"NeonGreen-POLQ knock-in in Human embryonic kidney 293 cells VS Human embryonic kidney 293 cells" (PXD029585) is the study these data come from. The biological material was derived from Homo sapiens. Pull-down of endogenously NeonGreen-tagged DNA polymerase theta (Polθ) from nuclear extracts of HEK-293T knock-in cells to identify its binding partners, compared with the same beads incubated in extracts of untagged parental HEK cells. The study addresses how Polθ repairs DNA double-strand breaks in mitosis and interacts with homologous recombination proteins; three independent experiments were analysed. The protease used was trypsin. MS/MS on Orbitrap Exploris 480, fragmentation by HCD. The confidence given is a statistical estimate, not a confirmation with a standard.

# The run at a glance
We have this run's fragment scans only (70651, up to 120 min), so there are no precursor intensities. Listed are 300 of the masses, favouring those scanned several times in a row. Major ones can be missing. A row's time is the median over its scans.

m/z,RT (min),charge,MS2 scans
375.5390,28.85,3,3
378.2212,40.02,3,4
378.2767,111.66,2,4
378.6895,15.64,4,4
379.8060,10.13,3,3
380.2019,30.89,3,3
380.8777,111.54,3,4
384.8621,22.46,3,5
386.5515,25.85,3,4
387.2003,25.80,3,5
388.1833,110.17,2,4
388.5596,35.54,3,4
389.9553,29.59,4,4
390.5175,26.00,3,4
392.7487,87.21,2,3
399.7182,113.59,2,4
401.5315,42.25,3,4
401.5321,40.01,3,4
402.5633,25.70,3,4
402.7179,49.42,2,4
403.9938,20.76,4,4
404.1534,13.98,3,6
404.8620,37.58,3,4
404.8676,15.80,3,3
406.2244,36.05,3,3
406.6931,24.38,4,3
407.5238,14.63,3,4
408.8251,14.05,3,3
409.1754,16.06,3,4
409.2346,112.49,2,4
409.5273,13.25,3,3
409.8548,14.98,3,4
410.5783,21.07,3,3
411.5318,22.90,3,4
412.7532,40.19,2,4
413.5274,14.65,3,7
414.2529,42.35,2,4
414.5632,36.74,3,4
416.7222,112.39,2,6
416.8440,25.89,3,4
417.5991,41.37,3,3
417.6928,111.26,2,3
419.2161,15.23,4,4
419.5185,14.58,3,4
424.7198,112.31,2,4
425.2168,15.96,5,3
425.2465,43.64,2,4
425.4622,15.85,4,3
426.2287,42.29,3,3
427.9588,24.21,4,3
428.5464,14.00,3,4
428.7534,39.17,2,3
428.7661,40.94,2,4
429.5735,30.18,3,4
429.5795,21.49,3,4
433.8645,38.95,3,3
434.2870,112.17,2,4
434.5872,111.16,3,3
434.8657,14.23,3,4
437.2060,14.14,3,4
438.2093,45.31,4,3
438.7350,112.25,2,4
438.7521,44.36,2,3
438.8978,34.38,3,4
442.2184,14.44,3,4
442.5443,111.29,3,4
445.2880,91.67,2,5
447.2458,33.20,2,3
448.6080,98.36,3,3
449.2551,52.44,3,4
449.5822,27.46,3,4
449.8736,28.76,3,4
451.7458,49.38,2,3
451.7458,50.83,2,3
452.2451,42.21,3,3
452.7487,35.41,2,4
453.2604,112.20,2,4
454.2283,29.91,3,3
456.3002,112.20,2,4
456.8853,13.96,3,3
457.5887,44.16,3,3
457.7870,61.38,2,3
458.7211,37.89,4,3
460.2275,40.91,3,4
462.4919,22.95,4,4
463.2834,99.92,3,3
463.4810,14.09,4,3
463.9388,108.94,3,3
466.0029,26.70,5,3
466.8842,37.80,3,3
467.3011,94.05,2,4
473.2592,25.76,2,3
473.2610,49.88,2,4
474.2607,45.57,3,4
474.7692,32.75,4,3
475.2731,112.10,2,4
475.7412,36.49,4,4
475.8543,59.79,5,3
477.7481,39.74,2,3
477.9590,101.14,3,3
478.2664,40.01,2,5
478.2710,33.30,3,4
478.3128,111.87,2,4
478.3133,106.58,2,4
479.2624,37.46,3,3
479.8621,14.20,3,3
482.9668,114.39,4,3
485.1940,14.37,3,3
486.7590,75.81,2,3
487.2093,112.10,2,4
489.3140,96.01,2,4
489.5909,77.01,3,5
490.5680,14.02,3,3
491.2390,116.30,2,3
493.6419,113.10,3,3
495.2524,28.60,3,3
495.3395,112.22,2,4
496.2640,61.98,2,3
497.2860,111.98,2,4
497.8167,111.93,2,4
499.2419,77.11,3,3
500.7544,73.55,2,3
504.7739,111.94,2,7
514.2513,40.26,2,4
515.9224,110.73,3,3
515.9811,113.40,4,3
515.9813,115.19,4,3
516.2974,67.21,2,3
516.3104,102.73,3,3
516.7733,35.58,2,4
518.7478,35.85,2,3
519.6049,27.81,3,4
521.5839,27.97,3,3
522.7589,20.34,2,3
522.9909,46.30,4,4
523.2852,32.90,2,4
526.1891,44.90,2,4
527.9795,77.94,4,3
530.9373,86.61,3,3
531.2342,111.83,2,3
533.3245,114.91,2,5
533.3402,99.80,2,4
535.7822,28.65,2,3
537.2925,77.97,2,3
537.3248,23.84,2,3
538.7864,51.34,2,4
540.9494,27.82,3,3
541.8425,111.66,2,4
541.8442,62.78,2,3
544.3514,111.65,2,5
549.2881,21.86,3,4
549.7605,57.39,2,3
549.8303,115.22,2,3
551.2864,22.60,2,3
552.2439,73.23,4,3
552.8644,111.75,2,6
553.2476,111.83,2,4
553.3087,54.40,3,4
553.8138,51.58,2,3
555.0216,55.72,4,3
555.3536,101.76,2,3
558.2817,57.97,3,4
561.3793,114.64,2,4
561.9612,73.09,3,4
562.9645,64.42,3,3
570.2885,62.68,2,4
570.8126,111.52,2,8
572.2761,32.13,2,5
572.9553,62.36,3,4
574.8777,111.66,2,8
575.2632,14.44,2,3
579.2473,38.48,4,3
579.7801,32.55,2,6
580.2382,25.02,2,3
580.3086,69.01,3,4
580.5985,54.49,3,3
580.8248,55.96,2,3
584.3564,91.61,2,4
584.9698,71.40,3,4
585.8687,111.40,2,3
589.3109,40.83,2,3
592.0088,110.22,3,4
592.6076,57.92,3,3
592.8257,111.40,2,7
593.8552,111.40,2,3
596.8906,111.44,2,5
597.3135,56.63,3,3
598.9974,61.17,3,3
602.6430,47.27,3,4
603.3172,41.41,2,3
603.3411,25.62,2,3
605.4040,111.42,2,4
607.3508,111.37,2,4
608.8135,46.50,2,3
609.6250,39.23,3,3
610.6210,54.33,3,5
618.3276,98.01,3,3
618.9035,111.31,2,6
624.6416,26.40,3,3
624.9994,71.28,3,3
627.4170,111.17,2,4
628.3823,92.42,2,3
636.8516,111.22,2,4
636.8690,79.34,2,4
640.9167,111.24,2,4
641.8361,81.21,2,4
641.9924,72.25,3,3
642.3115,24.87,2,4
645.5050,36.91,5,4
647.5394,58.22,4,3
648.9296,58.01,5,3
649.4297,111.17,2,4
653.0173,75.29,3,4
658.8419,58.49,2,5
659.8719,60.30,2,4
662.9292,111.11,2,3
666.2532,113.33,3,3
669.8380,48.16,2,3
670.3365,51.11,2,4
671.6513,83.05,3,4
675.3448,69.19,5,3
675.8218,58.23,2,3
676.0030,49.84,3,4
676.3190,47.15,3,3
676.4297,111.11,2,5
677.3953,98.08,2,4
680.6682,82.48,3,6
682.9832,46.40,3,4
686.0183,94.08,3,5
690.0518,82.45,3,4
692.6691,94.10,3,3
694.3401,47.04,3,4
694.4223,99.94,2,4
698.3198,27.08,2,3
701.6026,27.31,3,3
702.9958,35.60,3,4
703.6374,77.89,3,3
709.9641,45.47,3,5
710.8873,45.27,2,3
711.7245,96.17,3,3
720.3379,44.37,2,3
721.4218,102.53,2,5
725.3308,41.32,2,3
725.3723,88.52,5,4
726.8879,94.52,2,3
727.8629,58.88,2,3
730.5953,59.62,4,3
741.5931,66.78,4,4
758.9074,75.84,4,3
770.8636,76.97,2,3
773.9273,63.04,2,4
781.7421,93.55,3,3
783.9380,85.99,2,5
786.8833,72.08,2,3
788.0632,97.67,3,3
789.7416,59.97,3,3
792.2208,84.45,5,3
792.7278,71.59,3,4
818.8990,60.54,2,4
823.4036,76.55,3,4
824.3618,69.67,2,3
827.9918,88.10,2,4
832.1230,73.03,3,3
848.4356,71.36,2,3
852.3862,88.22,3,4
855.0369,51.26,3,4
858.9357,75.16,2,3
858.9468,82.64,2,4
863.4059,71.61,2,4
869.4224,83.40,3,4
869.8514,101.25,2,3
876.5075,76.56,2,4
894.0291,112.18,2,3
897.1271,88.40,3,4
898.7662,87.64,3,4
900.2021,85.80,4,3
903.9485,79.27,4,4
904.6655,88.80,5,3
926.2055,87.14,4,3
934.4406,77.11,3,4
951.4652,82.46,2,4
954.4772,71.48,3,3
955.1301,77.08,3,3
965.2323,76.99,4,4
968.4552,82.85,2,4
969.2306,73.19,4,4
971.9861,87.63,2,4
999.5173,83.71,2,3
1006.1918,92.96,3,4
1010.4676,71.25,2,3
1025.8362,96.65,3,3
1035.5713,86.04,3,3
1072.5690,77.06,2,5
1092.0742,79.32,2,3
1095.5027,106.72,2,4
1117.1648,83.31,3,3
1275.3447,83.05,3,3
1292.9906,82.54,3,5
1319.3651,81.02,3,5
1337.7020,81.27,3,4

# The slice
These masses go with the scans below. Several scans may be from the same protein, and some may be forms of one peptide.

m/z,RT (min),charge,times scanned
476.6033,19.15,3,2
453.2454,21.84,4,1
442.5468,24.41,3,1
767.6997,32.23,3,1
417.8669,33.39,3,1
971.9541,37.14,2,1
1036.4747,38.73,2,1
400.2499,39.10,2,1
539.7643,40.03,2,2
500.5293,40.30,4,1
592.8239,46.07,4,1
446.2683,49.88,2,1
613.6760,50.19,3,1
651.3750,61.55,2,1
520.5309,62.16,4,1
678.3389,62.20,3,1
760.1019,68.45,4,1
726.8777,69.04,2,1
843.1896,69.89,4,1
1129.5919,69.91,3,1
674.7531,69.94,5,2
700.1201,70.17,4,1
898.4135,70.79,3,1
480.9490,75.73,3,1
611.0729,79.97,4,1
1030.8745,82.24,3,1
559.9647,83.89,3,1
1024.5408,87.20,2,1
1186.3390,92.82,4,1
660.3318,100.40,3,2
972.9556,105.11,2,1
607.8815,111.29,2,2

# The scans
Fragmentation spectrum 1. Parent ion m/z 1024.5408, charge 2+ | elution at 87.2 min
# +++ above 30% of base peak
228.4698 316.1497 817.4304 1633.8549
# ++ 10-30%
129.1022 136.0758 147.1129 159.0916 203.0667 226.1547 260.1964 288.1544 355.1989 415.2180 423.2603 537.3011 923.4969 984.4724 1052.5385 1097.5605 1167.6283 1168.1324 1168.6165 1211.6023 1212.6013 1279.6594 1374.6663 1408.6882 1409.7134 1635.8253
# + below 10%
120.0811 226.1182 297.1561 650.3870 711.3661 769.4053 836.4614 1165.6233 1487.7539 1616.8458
Candidates:
1. SDLVPKENLESWLNYLK [0.99]
Source protein: Guanine nucleotide-binding protein-like 3 (GNL3, Q9BVP2)
Ion assignments: 316.1497 (b3), 1633.8549 (y13), 817.4304 (y13²⁺), 129.1022 (y1-H2O), 226.1547 (int. PK), 537.3011 (y4), 923.4969 (y7), 1279.6594 (y10), 1052.5385 (y8), 136.0758 (Imm-Y), 147.1129 (y1), 1212.6013 (b11), 159.0916 (Imm-W), 203.0667 (b2), 288.1544 (a3), 260.1964 (y2), 423.2603 (y3), 415.2180 (b4), 355.1989 (int. PKE), 711.3661 (int. PKENLE), 1616.8458 (y13-NH3), 1165.6233 (y9), 650.3870 (y5), 836.4614 (y6), 769.4053 (b7)

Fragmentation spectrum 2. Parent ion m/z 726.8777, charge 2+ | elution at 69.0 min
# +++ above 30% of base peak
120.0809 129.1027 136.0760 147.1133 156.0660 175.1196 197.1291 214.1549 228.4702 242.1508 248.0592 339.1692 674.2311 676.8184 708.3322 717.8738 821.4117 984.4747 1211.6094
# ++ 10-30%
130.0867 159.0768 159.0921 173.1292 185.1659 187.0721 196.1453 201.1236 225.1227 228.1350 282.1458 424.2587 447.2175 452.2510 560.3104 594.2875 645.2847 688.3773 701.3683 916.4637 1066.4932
Candidates:
1. QLGGLYINFNADK [0.99]
Source protein: Deoxynucleotidyltransferase terminal-interacting protein 2 (DNTTIP2, Q5QJE6)
Ion assignments: 120.0809 (Imm-F), 136.0760 (Imm-Y), 214.1549 (a2), 708.3322 (y6), 129.1027 (y1-H2O), 821.4117 (y7), 1211.6094 (y11), 984.4747 (y8), 339.1692 (b4-NH3), 242.1508 (b2), 147.1133 (y1), 717.8738 (precursor-H2O²⁺), 228.1350 (int. IN), 187.0721 (int. AD), 447.2175 (y4), 130.0867 (y1-NH3), 594.2875 (y5), 452.2510 (b5-NH3), 282.1458 (b3-NH3), 225.1227 (b2-NH3), 159.0768 (int. AD-CO)

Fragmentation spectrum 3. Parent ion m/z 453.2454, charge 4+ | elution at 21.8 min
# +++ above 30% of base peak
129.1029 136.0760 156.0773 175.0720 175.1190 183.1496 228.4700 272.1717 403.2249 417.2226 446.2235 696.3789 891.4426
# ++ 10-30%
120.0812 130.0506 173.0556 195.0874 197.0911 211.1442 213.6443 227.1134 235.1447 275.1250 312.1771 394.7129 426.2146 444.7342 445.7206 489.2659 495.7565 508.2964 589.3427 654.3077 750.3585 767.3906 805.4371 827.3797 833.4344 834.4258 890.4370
Candidates:
1. SRPLANGHPILNNNHR [0.90]
Source protein: Ceramide synthase 2 (CERS2, Q96G23)
Ion assignments: 696.3789 (b7), 175.1190 (y1), 417.2226 (b8²⁺), 767.3906 (y6), 833.4344 (b8), 750.3585 (y6-NH3), 654.3077 (y5), 227.1134 (b2-NH3), 312.1771 (y2), 489.2659 (y8²⁺), 805.4371 (a8)

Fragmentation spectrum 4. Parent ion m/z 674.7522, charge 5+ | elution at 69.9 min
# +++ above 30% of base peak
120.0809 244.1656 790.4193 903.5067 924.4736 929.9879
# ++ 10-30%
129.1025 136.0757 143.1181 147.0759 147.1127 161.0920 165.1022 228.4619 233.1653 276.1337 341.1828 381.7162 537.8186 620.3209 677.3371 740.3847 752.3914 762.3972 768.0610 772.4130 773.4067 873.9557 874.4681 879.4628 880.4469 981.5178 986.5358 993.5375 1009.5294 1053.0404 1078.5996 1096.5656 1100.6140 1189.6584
Candidates:
1. GPHLANSILFQSSGLTN(-nh3)GIIEEKDIHEELPK [0.35]
Source protein: Guanine nucleotide-binding protein-like 3 (GNL3, Q9BVP2), if the peptide is right
Ion assignments: 120.0809 (Imm-F), 924.4736 (y16²⁺), 244.1656 (y2), 790.4193 (b8), 903.5067 (b9), 677.3371 (b7), 740.3847 (y12²⁺), 129.1025 (y1-H2O), 772.4130 (b8-H2O), 873.9557 (y15²⁺), 993.5375 (b20-H2O²⁺), 276.1337 (int. FQ), 1009.5294 (y18²⁺), 880.4469 (b18-H2O²⁺), 752.3914 (y6), 147.1127 (y1), 1053.0404 (y19²⁺), 1096.5656 (y20²⁺)

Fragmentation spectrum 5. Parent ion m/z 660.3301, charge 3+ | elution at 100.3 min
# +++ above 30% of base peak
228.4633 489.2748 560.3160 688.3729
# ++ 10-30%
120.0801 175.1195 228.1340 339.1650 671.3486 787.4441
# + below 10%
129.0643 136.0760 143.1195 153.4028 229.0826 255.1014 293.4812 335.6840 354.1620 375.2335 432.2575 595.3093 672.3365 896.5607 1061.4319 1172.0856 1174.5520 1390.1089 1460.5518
Candidates: unidentified

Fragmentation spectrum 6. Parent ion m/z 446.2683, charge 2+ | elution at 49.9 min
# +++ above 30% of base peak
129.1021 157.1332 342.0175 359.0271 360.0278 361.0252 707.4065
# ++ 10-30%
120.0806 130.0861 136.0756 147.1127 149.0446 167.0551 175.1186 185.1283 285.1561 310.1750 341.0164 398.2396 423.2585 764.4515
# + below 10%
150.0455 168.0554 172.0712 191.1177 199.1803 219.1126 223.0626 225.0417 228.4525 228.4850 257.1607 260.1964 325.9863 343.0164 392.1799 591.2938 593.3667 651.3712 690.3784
Candidates:
1. ALNGLLYK [0.99]
Source protein: Putative ribosome-binding factor A, mitochondrial (RBFA, Q8N0V3)
Ion assignments: 157.1332 (a2), 129.1021 (y1-H2O), 707.4065 (y6), 285.1561 (int. LNG), 147.1127 (y1), 310.1750 (y2), 423.2585 (y3), 130.0861 (y1-NH3), 185.1283 (b2), 136.0756 (Imm-Y), 398.2396 (int. LNGL), 593.3667 (y5), 690.3784 (y6-NH3)

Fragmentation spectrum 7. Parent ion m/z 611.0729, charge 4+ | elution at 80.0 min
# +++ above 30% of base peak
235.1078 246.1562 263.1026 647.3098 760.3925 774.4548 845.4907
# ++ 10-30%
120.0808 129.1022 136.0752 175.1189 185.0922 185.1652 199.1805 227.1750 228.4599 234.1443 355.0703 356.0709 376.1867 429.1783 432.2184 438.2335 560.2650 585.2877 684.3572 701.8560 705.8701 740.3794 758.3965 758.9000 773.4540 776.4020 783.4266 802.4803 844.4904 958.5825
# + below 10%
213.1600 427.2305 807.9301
Candidates:
1. SPASIEVVKPMEAASAILSQADAR [0.90]
Source protein: Guanine nucleotide-binding protein-like 3 (GNL3, Q9BVP2)
Ion assignments: 647.3098 (y6), 246.1562 (y2), 760.3925 (y7), 432.2184 (y4), 740.3794 (b15-H2O²⁺), 783.4266 (b8), 684.3572 (b7), 175.1189 (y1), 185.0922 (b2), 585.2877 (b6), 705.8701 (b14²⁺), 429.1783 (int. PMEA), 438.2335 (b5-H2O)

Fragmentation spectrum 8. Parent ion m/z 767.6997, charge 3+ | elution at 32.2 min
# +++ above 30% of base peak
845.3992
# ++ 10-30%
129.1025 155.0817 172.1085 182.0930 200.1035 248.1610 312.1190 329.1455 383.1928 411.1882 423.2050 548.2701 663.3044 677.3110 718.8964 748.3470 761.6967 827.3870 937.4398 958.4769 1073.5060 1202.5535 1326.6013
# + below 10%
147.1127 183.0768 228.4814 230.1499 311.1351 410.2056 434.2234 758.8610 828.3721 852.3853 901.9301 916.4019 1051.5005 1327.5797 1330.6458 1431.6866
Candidates:
1. QAEVANQETKEDLPAENGETK [0.99]
Source protein: Non-histone chromosomal protein HMG-14 (HMGN1, P05114)
Ion assignments: 845.3992 (y8), 423.2050 (y8²⁺), 129.1025 (y1-H2O), 937.4398 (y17²⁺), 248.1610 (y2), 761.6967 (precursor-H2O³⁺), 312.1190 (b3-NH3), 172.1085 (a2), 958.4769 (y9), 411.1882 (b4-NH3), 748.3470 (y7), 200.1035 (b2), 663.3044 (b12-H2O²⁺), 1202.5535 (y11), 548.2701 (y5), 182.0930 (b2-H2O), 1073.5060 (y10), 1326.6013 (b12-NH3), 329.1455 (b3), 677.3110 (y6), 827.3870 (y8-H2O), 183.0768 (b2-NH3), 311.1351 (b3-H2O), 434.2234 (y4), 1431.6866 (y13), 901.9301 (y16²⁺), 230.1499 (y2-H2O), 1051.5005 (y19²⁺), 852.3853 (b8-H2O), 147.1127 (y1), 828.3721 (y8-NH3), 1330.6458 (y12), 410.2056 (b4-H2O)

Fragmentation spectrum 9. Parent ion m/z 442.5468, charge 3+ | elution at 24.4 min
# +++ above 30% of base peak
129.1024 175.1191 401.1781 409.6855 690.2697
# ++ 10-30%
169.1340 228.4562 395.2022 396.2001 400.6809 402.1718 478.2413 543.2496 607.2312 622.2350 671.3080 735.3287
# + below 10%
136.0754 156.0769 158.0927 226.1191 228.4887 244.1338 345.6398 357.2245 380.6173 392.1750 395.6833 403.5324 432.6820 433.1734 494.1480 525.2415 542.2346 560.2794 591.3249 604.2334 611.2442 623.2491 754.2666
Candidates:
1. ERQEQLM(ox)GYR [0.99]
Source protein: E3 SUMO-protein ligase CBX4 (CBX4, O00257)
Ion assignments: 175.1191 (y1), 478.2413 (y4-CH4SO), 395.2022 (y3), 671.3080 (b5), 543.2496 (b4), 396.2001 (b3-H2O), 136.0754 (Imm-Y), 542.2346 (y4), 591.3249 (y5-CH4SO), 158.0927 (y1-NH3), 525.2415 (b4-H2O)

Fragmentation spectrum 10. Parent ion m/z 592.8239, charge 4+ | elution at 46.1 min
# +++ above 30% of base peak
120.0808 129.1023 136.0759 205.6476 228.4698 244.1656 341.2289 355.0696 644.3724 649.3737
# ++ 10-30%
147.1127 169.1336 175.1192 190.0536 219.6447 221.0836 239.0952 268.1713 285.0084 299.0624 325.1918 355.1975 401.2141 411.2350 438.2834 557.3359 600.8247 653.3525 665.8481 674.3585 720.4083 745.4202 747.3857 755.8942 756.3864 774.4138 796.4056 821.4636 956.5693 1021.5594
Candidates:
1. LRAPPNATLEHFYLTSGKQPK [0.99]
Source protein: Ceramide synthase 2 (CERS2, Q96G23)
Ion assignments: 129.1023 (y1-H2O), 136.0759 (Imm-Y), 341.2289 (b3), 649.3737 (b6), 644.3724 (y6), 244.1656 (y2), 120.0808 (Imm-F), 745.4202 (y7), 600.8247 (b11²⁺), 674.3585 (b12²⁺), 755.8942 (b13²⁺), 821.4636 (b8), 219.6447 (b4²⁺), 147.1127 (y1), 653.3525 (y11²⁺), 325.1918 (b6²⁺), 411.2350 (b8²⁺), 774.4138 (y13²⁺), 355.1975 (y3-NH3), 747.3857 (b13-NH3²⁺), 438.2834 (b4), 720.4083 (b7), 557.3359 (y5), 268.1713 (b5²⁺), 1021.5594 (y9), 665.8481 (b12-NH3²⁺), 401.2141 (int. SGKQ)

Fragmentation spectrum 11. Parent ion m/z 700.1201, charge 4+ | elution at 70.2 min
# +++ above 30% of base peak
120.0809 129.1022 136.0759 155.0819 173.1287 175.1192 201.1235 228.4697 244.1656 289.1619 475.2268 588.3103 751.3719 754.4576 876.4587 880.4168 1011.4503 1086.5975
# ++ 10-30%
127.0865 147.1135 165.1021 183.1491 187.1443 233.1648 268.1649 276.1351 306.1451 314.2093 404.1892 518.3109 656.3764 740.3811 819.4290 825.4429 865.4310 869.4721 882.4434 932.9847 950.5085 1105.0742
Candidates:
1. SILFQSSGLTNGIIEEKDIHEELPK [0.90]
Source protein: Guanine nucleotide-binding protein-like 3 (GNL3, Q9BVP2)
Ion assignments: 173.1287 (a2), 120.0809 (Imm-F), 201.1235 (b2), 289.1619 (y7³⁺), 129.1022 (y1-H2O), 244.1656 (y2), 740.3811 (y12²⁺), 932.9847 (y16²⁺), 1105.0742 (y20²⁺), 314.2093 (b3), 147.1135 (y1), 825.4429 (y14²⁺)

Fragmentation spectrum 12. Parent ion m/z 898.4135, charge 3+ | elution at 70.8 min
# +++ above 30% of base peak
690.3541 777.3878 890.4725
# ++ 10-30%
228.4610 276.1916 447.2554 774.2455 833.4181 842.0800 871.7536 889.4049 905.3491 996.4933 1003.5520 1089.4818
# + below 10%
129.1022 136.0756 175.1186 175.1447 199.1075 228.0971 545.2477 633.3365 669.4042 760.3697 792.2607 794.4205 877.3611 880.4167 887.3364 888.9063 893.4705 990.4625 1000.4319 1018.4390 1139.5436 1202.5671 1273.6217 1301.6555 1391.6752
Candidates: no confident match

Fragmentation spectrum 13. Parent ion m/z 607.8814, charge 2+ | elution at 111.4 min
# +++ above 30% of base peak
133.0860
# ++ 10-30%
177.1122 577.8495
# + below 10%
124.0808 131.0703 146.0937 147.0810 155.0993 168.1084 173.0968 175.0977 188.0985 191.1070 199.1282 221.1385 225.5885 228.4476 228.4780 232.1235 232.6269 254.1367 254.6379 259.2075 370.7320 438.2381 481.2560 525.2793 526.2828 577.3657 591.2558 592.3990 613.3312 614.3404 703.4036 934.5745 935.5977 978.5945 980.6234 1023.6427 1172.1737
Candidates: unidentified

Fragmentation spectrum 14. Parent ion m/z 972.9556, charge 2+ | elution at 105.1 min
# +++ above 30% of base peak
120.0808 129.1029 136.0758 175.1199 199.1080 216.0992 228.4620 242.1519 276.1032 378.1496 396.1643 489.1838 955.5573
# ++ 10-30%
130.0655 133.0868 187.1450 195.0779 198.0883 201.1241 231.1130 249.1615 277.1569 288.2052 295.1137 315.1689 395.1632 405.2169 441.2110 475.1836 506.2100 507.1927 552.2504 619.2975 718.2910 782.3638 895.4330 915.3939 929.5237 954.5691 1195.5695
Candidates: no confident match

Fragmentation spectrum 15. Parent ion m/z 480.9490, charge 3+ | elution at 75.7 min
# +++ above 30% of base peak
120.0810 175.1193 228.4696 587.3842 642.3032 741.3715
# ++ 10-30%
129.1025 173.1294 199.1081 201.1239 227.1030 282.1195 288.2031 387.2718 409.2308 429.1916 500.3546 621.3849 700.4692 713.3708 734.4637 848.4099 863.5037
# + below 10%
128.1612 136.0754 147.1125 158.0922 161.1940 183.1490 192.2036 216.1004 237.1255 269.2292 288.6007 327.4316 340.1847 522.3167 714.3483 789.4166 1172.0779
Candidates:
1. SGHFVNVLSILVR [0.99]
Source protein: E1A-binding protein p400 (EP400, Q96L91)
Ion assignments: 587.3842 (y5), 175.1193 (y1), 120.0810 (Imm-F), 741.3715 (b7), 642.3032 (b6), 387.2718 (y3), 700.4692 (y6), 500.3546 (y4), 282.1195 (b3), 429.1916 (b4), 201.1239 (int. LS), 173.1294 (int. LS-CO), 713.3708 (a7), 158.0922 (y1-NH3)

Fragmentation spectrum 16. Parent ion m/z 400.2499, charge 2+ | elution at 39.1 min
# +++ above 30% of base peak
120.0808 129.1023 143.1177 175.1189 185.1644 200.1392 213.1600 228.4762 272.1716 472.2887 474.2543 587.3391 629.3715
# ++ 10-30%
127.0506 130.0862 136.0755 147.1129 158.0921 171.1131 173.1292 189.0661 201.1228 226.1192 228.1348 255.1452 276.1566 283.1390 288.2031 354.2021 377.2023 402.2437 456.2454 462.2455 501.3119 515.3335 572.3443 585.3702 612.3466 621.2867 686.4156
Candidates:
1. IVLPTEK [0.99]
Source protein: Deoxynucleotidyltransferase terminal-interacting protein 2 (DNTTIP2, Q5QJE6)
Ion assignments: 129.1023 (y1-H2O), 185.1644 (a2), 474.2543 (y4), 587.3391 (y5), 213.1600 (b2), 147.1129 (y1), 130.0862 (y1-NH3), 686.4156 (y6), 276.1566 (y2), 456.2454 (y4-H2O), 377.2023 (y3)

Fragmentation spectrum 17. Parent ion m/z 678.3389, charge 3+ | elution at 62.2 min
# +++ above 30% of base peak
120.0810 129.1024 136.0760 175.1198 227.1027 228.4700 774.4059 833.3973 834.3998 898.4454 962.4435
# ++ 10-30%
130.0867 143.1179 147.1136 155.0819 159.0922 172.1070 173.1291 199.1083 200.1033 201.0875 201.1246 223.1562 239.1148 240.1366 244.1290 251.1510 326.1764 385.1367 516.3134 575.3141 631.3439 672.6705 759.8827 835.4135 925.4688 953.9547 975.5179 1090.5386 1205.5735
Candidates:
1. QASDLSLIDKESDDVLER [0.99]
Source protein: Transcription initiation factor TFIID subunit 5 (TAF5, Q15542)
Ion assignments: 175.1198 (y1), 962.4435 (y8), 833.3973 (y7), 672.6705 (precursor-NH3³⁺), 1205.5735 (y10), 759.8827 (y13²⁺), 200.1033 (b2), 1090.5386 (y9), 385.1367 (b4-NH3), 516.3134 (y4), 631.3439 (y5), 925.4688 (b9-H2O), 172.1070 (a2)

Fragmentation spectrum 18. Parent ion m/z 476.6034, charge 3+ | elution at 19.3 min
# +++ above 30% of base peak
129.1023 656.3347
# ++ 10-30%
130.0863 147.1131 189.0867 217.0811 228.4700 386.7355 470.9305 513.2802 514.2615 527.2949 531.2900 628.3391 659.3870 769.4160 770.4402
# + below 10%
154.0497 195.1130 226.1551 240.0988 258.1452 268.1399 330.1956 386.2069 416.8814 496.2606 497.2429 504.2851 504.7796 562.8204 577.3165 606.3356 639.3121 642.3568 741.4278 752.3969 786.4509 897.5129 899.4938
Candidates:
1. QRLEELKQQQK [0.99]
Source protein: Guanine nucleotide-binding protein-like 3 (GNL3, Q9BVP2)
Ion assignments: 129.1023 (y1-H2O), 656.3347 (b5), 769.4160 (b6), 470.9305 (precursor-NH3³⁺), 147.1131 (y1), 513.2802 (y4-H2O), 130.0863 (y1-NH3), 659.3870 (y5), 514.2615 (y4-NH3), 527.2949 (b4), 531.2900 (y4), 386.7355 (y6²⁺), 628.3391 (a5), 639.3121 (b5-NH3), 504.7796 (b8-NH3²⁺), 642.3568 (y5-NH3), 741.4278 (a6), 258.1452 (y2-NH3), 897.5129 (b7), 330.1956 (y5²⁺), 577.3165 (b9²⁺), 504.2851 (b8-H2O²⁺), 386.2069 (y3-NH3), 752.3969 (b6-NH3), 268.1399 (b2-NH3)

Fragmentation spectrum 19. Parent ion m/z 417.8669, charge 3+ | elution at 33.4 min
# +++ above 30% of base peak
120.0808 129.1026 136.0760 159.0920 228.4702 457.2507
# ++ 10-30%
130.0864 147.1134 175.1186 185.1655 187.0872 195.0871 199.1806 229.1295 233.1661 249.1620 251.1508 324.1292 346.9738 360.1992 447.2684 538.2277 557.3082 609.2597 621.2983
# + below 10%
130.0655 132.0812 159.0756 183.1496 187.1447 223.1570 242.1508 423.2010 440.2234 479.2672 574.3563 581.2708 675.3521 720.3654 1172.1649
Candidates:
1. HGEVDAWPGQR [0.99]
Source protein: Sterol regulatory element-binding protein 2 (SREBF2, Q12772)
Ion assignments: 159.0920 (Imm-W), 457.2507 (y4), 609.2597 (b6), 175.1186 (y1), 229.1295 (y4²⁺), 360.1992 (y3), 538.2277 (b5), 324.1292 (b3), 195.0871 (b2), 581.2708 (a6), 440.2234 (y4-NH3), 423.2010 (b4)

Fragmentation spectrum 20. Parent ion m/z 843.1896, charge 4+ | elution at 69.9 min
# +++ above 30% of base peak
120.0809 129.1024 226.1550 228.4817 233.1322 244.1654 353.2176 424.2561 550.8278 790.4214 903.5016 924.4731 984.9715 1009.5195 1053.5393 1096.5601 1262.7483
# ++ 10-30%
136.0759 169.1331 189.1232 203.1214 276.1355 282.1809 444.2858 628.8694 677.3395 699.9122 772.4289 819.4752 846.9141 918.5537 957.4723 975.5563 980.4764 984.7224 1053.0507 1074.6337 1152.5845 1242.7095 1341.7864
Candidates:
1. GPHLANSILFQSSGLTN(-nh3)GIIEEKDIHEELPK [0.30]
Source protein: Guanine nucleotide-binding protein-like 3 (GNL3, Q9BVP2), if the peptide is right
Ion assignments: 120.0809 (Imm-F), 903.5016 (b9), 244.1654 (y2), 1096.5601 (y20²⁺), 790.4214 (b8), 924.4731 (y16²⁺), 129.1024 (y1-H2O), 1009.5195 (y18²⁺), 226.1550 (y2-H2O), 1053.0507 (y19²⁺), 677.3395 (b7)

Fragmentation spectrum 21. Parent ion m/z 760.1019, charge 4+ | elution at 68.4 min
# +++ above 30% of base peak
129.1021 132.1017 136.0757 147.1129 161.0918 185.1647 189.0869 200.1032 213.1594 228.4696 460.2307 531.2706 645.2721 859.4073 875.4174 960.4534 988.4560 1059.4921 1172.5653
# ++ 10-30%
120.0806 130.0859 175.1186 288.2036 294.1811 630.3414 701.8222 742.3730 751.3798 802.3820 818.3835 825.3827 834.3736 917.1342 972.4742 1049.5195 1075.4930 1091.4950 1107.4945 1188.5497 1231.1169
Candidates: unknown

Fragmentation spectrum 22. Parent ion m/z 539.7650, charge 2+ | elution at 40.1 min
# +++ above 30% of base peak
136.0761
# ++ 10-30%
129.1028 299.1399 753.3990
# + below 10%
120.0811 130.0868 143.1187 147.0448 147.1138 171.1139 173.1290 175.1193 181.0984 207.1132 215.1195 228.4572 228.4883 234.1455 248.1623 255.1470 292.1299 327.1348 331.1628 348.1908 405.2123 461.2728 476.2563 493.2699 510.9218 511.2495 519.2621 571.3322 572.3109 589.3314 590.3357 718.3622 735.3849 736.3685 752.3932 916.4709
Candidates:
1. YYYQLNSK [0.99]
Source protein: E3 SUMO-protein ligase CBX4 (CBX4, O00257)
Ion assignments: 136.0761 (Imm-Y), 299.1399 (a2), 129.1028 (y1-H2O), 752.3932 (y6), 461.2728 (y4), 348.1908 (y3), 292.1299 (int. YQ), 147.1138 (y1), 572.3109 (y5-NH3), 327.1348 (b2), 234.1455 (y2), 130.0868 (y1-NH3), 331.1628 (y3-NH3), 589.3314 (y5), 405.2123 (int. YQL)

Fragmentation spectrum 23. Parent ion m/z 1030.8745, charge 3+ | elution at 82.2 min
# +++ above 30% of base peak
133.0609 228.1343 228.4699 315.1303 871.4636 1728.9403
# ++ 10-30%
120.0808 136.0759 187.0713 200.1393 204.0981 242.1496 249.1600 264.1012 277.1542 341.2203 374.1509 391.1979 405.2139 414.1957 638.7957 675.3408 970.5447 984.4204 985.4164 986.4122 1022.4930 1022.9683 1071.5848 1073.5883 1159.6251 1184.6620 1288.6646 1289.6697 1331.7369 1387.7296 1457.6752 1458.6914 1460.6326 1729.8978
Candidates:
1. IYNISGNGSPLADSKEIFLTVPVGGGESLR [0.90]
Source protein: Borealin (CDCA8, Q53HL2)
Ion assignments: 871.4636 (y9), 1071.5848 (y11), 391.1979 (b3), 249.1600 (a2), 136.0759 (Imm-Y), 277.1542 (b2), 120.0808 (Imm-F), 1331.7369 (y13), 675.3408 (y7), 970.5447 (y10), 1184.6620 (y12)

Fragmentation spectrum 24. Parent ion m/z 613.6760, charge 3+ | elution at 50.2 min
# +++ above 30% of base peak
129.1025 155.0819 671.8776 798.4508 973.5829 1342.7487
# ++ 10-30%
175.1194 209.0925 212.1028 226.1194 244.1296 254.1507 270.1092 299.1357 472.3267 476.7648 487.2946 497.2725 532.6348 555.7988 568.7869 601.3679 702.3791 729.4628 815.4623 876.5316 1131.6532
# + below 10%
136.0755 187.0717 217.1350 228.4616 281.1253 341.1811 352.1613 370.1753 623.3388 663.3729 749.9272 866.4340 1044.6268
Candidates:
1. KDPGVPNSAPFKEALLR [0.99]
Source protein: Guanine nucleotide-binding protein-like 3 (GNL3, Q9BVP2)
Ion assignments: 671.8776 (y12²⁺), 973.5829 (y8), 1342.7487 (y12), 798.4508 (y15²⁺), 155.0819 (int. PG), 244.1296 (b2), 487.2946 (y8²⁺), 226.1194 (b2-H2O), 497.2725 (b5), 175.1194 (y1), 270.1092 (int. DPG), 254.1507 (int. PGV), 601.3679 (y5), 729.4628 (y6), 876.5316 (y7), 299.1357 (int. PNS), 532.6348 (y15³⁺), 212.1028 (int. PN), 472.3267 (y4), 1131.6532 (y10), 341.1811 (b3), 1044.6268 (y9), 281.1253 (int. PNS-H2O), 866.4340 (b9), 370.1753 (int. PNSA), 749.9272 (y14²⁺)

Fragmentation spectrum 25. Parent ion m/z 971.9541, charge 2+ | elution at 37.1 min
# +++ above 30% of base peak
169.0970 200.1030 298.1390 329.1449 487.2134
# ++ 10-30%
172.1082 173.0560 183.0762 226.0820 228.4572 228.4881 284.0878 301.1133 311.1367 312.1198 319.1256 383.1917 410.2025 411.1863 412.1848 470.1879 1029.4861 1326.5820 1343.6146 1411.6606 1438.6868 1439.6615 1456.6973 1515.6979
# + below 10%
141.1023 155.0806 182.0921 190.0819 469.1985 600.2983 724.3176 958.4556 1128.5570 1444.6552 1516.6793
Compared with scan 8, the neutral mass is about 358.18 Da lighter. Recurring here: scan 8's b2 and b3. Shifted by that mass: that scan's y5 to 190.0819 (y2 here), y6 to 319.1256 (y3 here), y8 to 487.2134 (y5 here), y9 to 600.2983 (y6 here).
Candidates:
1. QAEVANQETKEDLPAENG [0.90]
Source protein: Non-histone chromosomal protein HMG-14 (HMGN1, P05114)
Ion assignments: 487.2134 (y5), 329.1449 (b3), 298.1390 (int. PAE), 200.1030 (b2), 169.0970 (int. PA), 1326.5820 (b12-NH3), 1456.6973 (b13), 1343.6146 (b12), 412.1848 (int. PAEN), 1439.6615 (b13-NH3), 411.1863 (b4-NH3), 470.1879 (y5-NH3), 410.2025 (b4-H2O), 1438.6868 (b13-H2O), 312.1198 (b3-NH3), 172.1082 (a2), 183.0762 (b2-NH3), 301.1133 (y3-H2O), 173.0560 (y2-NH3), 311.1367 (b3-H2O), 1515.6979 (y14), 319.1256 (y3), 724.3176 (b7-NH3), 600.2983 (y6), 141.1023 (int. PA-CO), 1444.6552 (y13), 190.0819 (y2), 182.0921 (b2-H2O), 469.1985 (y5-H2O)

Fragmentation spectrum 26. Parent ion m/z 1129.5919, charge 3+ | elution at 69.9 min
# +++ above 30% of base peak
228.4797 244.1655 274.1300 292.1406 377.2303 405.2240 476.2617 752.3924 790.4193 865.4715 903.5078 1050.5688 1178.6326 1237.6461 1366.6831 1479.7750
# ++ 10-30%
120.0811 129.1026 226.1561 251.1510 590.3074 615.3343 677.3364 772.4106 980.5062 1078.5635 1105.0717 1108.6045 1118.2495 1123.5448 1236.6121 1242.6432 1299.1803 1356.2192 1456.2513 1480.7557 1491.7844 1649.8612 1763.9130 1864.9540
Relative to scan 11, the neutral mass is about 589.30 Da heavier. Shared peaks include that scan's y2 and y20²⁺. Moved by the same mass: scan 11's b2 to 790.4193 (b8 here), b3 to 903.5078 (b9 here).
Candidates:
1. GPHLANSILFQSSGLTNGIIEEKDIHEELPK [0.99]
Source protein: Guanine nucleotide-binding protein-like 3 (GNL3, Q9BVP2)
Ion assignments: 244.1655 (y2), 292.1406 (b3), 1479.7750 (y12), 405.2240 (b4), 476.2617 (b5), 1366.6831 (y11), 903.5078 (b9), 1050.5688 (b10), 790.4193 (b8), 752.3924 (y6), 274.1300 (b3-H2O), 377.2303 (a4), 1237.6461 (y10), 1178.6326 (b11), 865.4715 (y7), 1491.7844 (y27²⁺), 251.1510 (int. HL), 677.3364 (b7), 590.3074 (b6), 772.4106 (b8-H2O), 980.5062 (y8), 1299.1803 (y23²⁺), 120.0811 (Imm-F), 1105.0717 (y20²⁺), 1649.8612 (y14), 1456.2513 (y26²⁺), 1242.6432 (y22²⁺), 1108.6045 (y9), 129.1026 (y1-H2O), 615.3343 (y5), 226.1561 (y2-H2O), 1864.9540 (y16), 1763.9130 (y15)

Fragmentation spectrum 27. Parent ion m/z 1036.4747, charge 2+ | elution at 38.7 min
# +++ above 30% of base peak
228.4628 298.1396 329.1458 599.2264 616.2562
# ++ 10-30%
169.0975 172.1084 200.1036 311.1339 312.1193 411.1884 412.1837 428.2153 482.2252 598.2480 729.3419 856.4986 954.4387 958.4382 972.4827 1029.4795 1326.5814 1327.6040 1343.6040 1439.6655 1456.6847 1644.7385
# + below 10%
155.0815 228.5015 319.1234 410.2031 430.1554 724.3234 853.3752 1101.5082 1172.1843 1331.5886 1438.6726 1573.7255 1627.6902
Against scan 25, the neutral mass is about 129.04 Da heavier. The peaks in common include scan 25's b2, b3, b12 and b13. Moved by the same mass: scan 25's y2 to 319.1234 (y3 here), y5 to 616.2562 (y6 here), y6 to 729.3419 (y7 here), y14 to 1644.7385 (y15 here).
Candidates:
1. QAEVANQETKEDLPAENGE [0.99]
Source protein: Non-histone chromosomal protein HMG-14 (HMGN1, P05114)
Ion assignments: 616.2562 (y6), 329.1458 (b3), 298.1396 (int. PAE), 599.2264 (y6-NH3), 200.1036 (b2), 1326.5814 (b12-NH3), 411.1884 (b4-NH3), 1439.6655 (b13-NH3), 1456.6847 (b13), 412.1837 (int. PAEN), 169.0975 (int. PA), 1343.6040 (b12), 311.1339 (b3-H2O), 482.2252 (b5-NH3), 598.2480 (y6-H2O), 428.2153 (b4), 729.3419 (y7), 312.1193 (b3-NH3), 1644.7385 (y15), 172.1084 (a2), 954.4387 (b18-NH3²⁺), 724.3234 (b7-NH3), 1438.6726 (b13-H2O), 319.1234 (y3), 1331.5886 (y12), 410.2031 (b4-H2O), 1627.6902 (y15-NH3), 430.1554 (y4-H2O), 853.3752 (b8-NH3), 1101.5082 (y10)

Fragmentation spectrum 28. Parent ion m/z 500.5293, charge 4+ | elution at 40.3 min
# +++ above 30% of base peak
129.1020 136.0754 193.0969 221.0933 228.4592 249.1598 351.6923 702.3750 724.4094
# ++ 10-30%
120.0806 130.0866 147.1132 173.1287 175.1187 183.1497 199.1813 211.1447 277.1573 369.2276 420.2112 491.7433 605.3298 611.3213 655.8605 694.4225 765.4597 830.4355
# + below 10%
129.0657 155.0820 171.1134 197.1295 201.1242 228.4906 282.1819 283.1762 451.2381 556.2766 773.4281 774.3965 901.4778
Candidates:
1. GYLGAVKPLAGAAGAPGKGSEK [0.90]
Source protein: E3 SUMO-protein ligase CBX4 (CBX4, O00257)
Ion assignments: 136.0754 (Imm-Y), 193.0969 (a2), 129.1020 (y1-H2O), 702.3750 (y7), 351.6923 (y7²⁺), 221.0933 (b2), 249.1598 (int. YL-CO), 830.4355 (y9), 277.1573 (int. YL), 147.1132 (y1), 655.8605 (y15²⁺), 420.2112 (y4), 130.0866 (y1-NH3), 183.1497 (int. PL-CO), 211.1447 (int. PL), 605.3298 (y6), 556.2766 (int. PGKGSE), 129.0657 (int. GA), 901.4778 (y10), 773.4281 (y8), 283.1762 (int. PGK), 282.1819 (int. PLA), 171.1134 (int. LG), 155.0820 (int. PG), 451.2381 (y10²⁺)

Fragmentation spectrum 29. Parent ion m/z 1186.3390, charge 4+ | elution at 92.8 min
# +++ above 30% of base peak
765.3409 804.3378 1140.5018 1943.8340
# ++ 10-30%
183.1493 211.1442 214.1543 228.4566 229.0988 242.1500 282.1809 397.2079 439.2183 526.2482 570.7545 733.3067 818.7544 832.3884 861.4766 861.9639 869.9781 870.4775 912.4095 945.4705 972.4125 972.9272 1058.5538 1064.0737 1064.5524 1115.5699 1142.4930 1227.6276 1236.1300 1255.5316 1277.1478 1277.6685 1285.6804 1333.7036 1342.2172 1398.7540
Candidates: unknown

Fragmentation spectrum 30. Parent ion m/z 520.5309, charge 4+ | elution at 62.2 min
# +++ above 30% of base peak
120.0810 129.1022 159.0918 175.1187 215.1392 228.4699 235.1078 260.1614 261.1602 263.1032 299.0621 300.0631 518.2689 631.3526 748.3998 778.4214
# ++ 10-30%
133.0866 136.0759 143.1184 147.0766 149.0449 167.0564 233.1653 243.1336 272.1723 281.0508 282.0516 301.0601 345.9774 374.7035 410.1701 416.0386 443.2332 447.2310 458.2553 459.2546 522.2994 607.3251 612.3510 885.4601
Candidates:
1. LEQAVEWPLKHPESFIR [0.90]
Source protein: ATPase family gene 2 protein homolog A (AFG2A, Q8NB90)
Ion assignments: 120.0810 (Imm-F), 748.3998 (y6), 159.0918 (Imm-W), 175.1187 (y1), 215.1392 (a2), 885.4601 (y7), 612.3510 (y10²⁺), 243.1336 (b2), 374.7035 (y6²⁺), 443.2332 (y7²⁺), 522.2994 (y4)

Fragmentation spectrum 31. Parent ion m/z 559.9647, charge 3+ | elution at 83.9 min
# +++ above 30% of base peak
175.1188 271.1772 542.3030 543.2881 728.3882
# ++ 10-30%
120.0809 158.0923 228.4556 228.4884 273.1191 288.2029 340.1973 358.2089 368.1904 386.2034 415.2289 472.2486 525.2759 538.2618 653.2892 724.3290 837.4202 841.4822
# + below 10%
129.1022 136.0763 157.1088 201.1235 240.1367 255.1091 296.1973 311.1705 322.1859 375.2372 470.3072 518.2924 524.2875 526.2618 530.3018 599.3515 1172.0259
Candidates:
1. RTIVEELLADSEFR [0.99]
Source protein: Deoxynucleotidyltransferase terminal-interacting protein 2 (DNTTIP2, Q5QJE6)
Ion assignments: 175.1188 (y1), 728.3882 (b6), 841.4822 (b7), 724.3290 (y6), 120.0809 (Imm-F), 653.2892 (y5), 837.4202 (y7), 158.0923 (y1-NH3), 538.2618 (y4), 157.1088 (y1-H2O), 322.1859 (y2), 599.3515 (b5), 470.3072 (b4)

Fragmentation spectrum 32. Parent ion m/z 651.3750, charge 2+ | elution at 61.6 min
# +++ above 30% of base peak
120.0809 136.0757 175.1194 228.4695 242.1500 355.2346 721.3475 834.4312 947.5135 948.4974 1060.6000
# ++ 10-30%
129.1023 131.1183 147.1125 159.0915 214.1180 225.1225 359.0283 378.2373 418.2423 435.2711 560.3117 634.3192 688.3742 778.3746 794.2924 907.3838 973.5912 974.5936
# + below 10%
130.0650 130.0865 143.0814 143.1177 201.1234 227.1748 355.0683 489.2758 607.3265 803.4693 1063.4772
Candidates:
1. IQLLISTDATAR [0.99]
Source protein: ATP-dependent RNA helicase DDX51 (DDX51, Q8N8A6)
Ion assignments: 242.1500 (b2), 1060.6000 (y10), 834.4312 (y8), 721.3475 (y7), 947.5135 (y9), 355.2346 (b3), 175.1194 (y1), 418.2423 (y4), 634.3192 (y6), 225.1225 (b2-NH3), 227.1748 (int. LL), 201.1234 (int. IS)

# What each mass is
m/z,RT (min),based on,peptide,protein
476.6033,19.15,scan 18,QRLEELKQQQK,GNL3
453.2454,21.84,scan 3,SRPLANGHPILNNNHR,CERS2
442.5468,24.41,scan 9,ERQEQLM(ox)GYR,CBX4
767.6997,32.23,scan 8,QAEVANQETKEDLPAENGETK,HMGN1
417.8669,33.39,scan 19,HGEVDAWPGQR,SREBF2
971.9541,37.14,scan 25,QAEVANQETKEDLPAENG,HMGN1
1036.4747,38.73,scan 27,QAEVANQETKEDLPAENGE,HMGN1
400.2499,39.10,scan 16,IVLPTEK,DNTTIP2
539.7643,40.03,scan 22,YYYQLNSK,CBX4
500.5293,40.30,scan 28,GYLGAVKPLAGAAGAPGKGSEK,CBX4
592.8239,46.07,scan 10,LRAPPNATLEHFYLTSGKQPK,CERS2
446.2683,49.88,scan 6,ALNGLLYK,RBFA
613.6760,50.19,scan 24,KDPGVPNSAPFKEALLR,GNL3
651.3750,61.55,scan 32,IQLLISTDATAR,DDX51
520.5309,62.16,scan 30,LEQAVEWPLKHPESFIR,AFG2A
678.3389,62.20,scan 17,QASDLSLIDKESDDVLER,TAF5
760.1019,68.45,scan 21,no label,-
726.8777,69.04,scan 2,QLGGLYINFNADK,DNTTIP2
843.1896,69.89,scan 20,GPHLANSILFQSSGLTN(-nh3)GIIEEKDIHEELPK (only a guess),"GNL3, if the peptide is right"
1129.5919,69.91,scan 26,GPHLANSILFQSSGLTNGIIEEKDIHEELPK,GNL3
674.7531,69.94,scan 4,GPHLANSILFQSSGLTN(-nh3)GIIEEKDIHEELPK (only a guess),"GNL3, if the peptide is right"
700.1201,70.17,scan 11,SILFQSSGLTNGIIEEKDIHEELPK,GNL3
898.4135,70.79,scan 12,no label,-
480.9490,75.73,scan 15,SGHFVNVLSILVR,EP400
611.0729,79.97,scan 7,SPASIEVVKPMEAASAILSQADAR,GNL3
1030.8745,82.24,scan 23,IYNISGNGSPLADSKEIFLTVPVGGGESLR,CDCA8
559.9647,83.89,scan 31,RTIVEELLADSEFR,DNTTIP2
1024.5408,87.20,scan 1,SDLVPKENLESWLNYLK,GNL3
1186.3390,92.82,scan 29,no label,-
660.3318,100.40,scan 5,no label,-
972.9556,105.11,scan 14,no label,-
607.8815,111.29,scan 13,no label,-

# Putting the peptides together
- Scans 1, 7, 11, 18, 24 and 26: 6 peptides of Guanine nucleotide-binding protein-like 3 (GNL3, Q9BVP2). These scans cover residues 46-62, 69-79, 180-196, 324-347 and 445-475 of its 549 residues. Scans 4 and 20 may belong here too.
- Scans 2, 16 and 31: 3 peptides of Deoxynucleotidyltransferase terminal-interacting protein 2 (DNTTIP2, Q5QJE6). These scans cover residues 153-159, 572-584 and 712-725 of its 756 residues.
- Scans 3 and 10: 2 peptides of Ceramide synthase 2 (CERS2, Q96G23). These scans cover residues 76-96 and 362-377 of its 380 residues.
- Scans 8, 25 and 27: 3 peptides of Non-histone chromosomal protein HMG-14 (HMGN1, P05114). These scans cover residues 62-82 of its 100 residues.
- Scans 9, 22 and 28: 3 peptides of E3 SUMO-protein ligase CBX4 (CBX4, O00257). These scans cover residues 61-70, 150-157 and 206-227 of its 560 residues.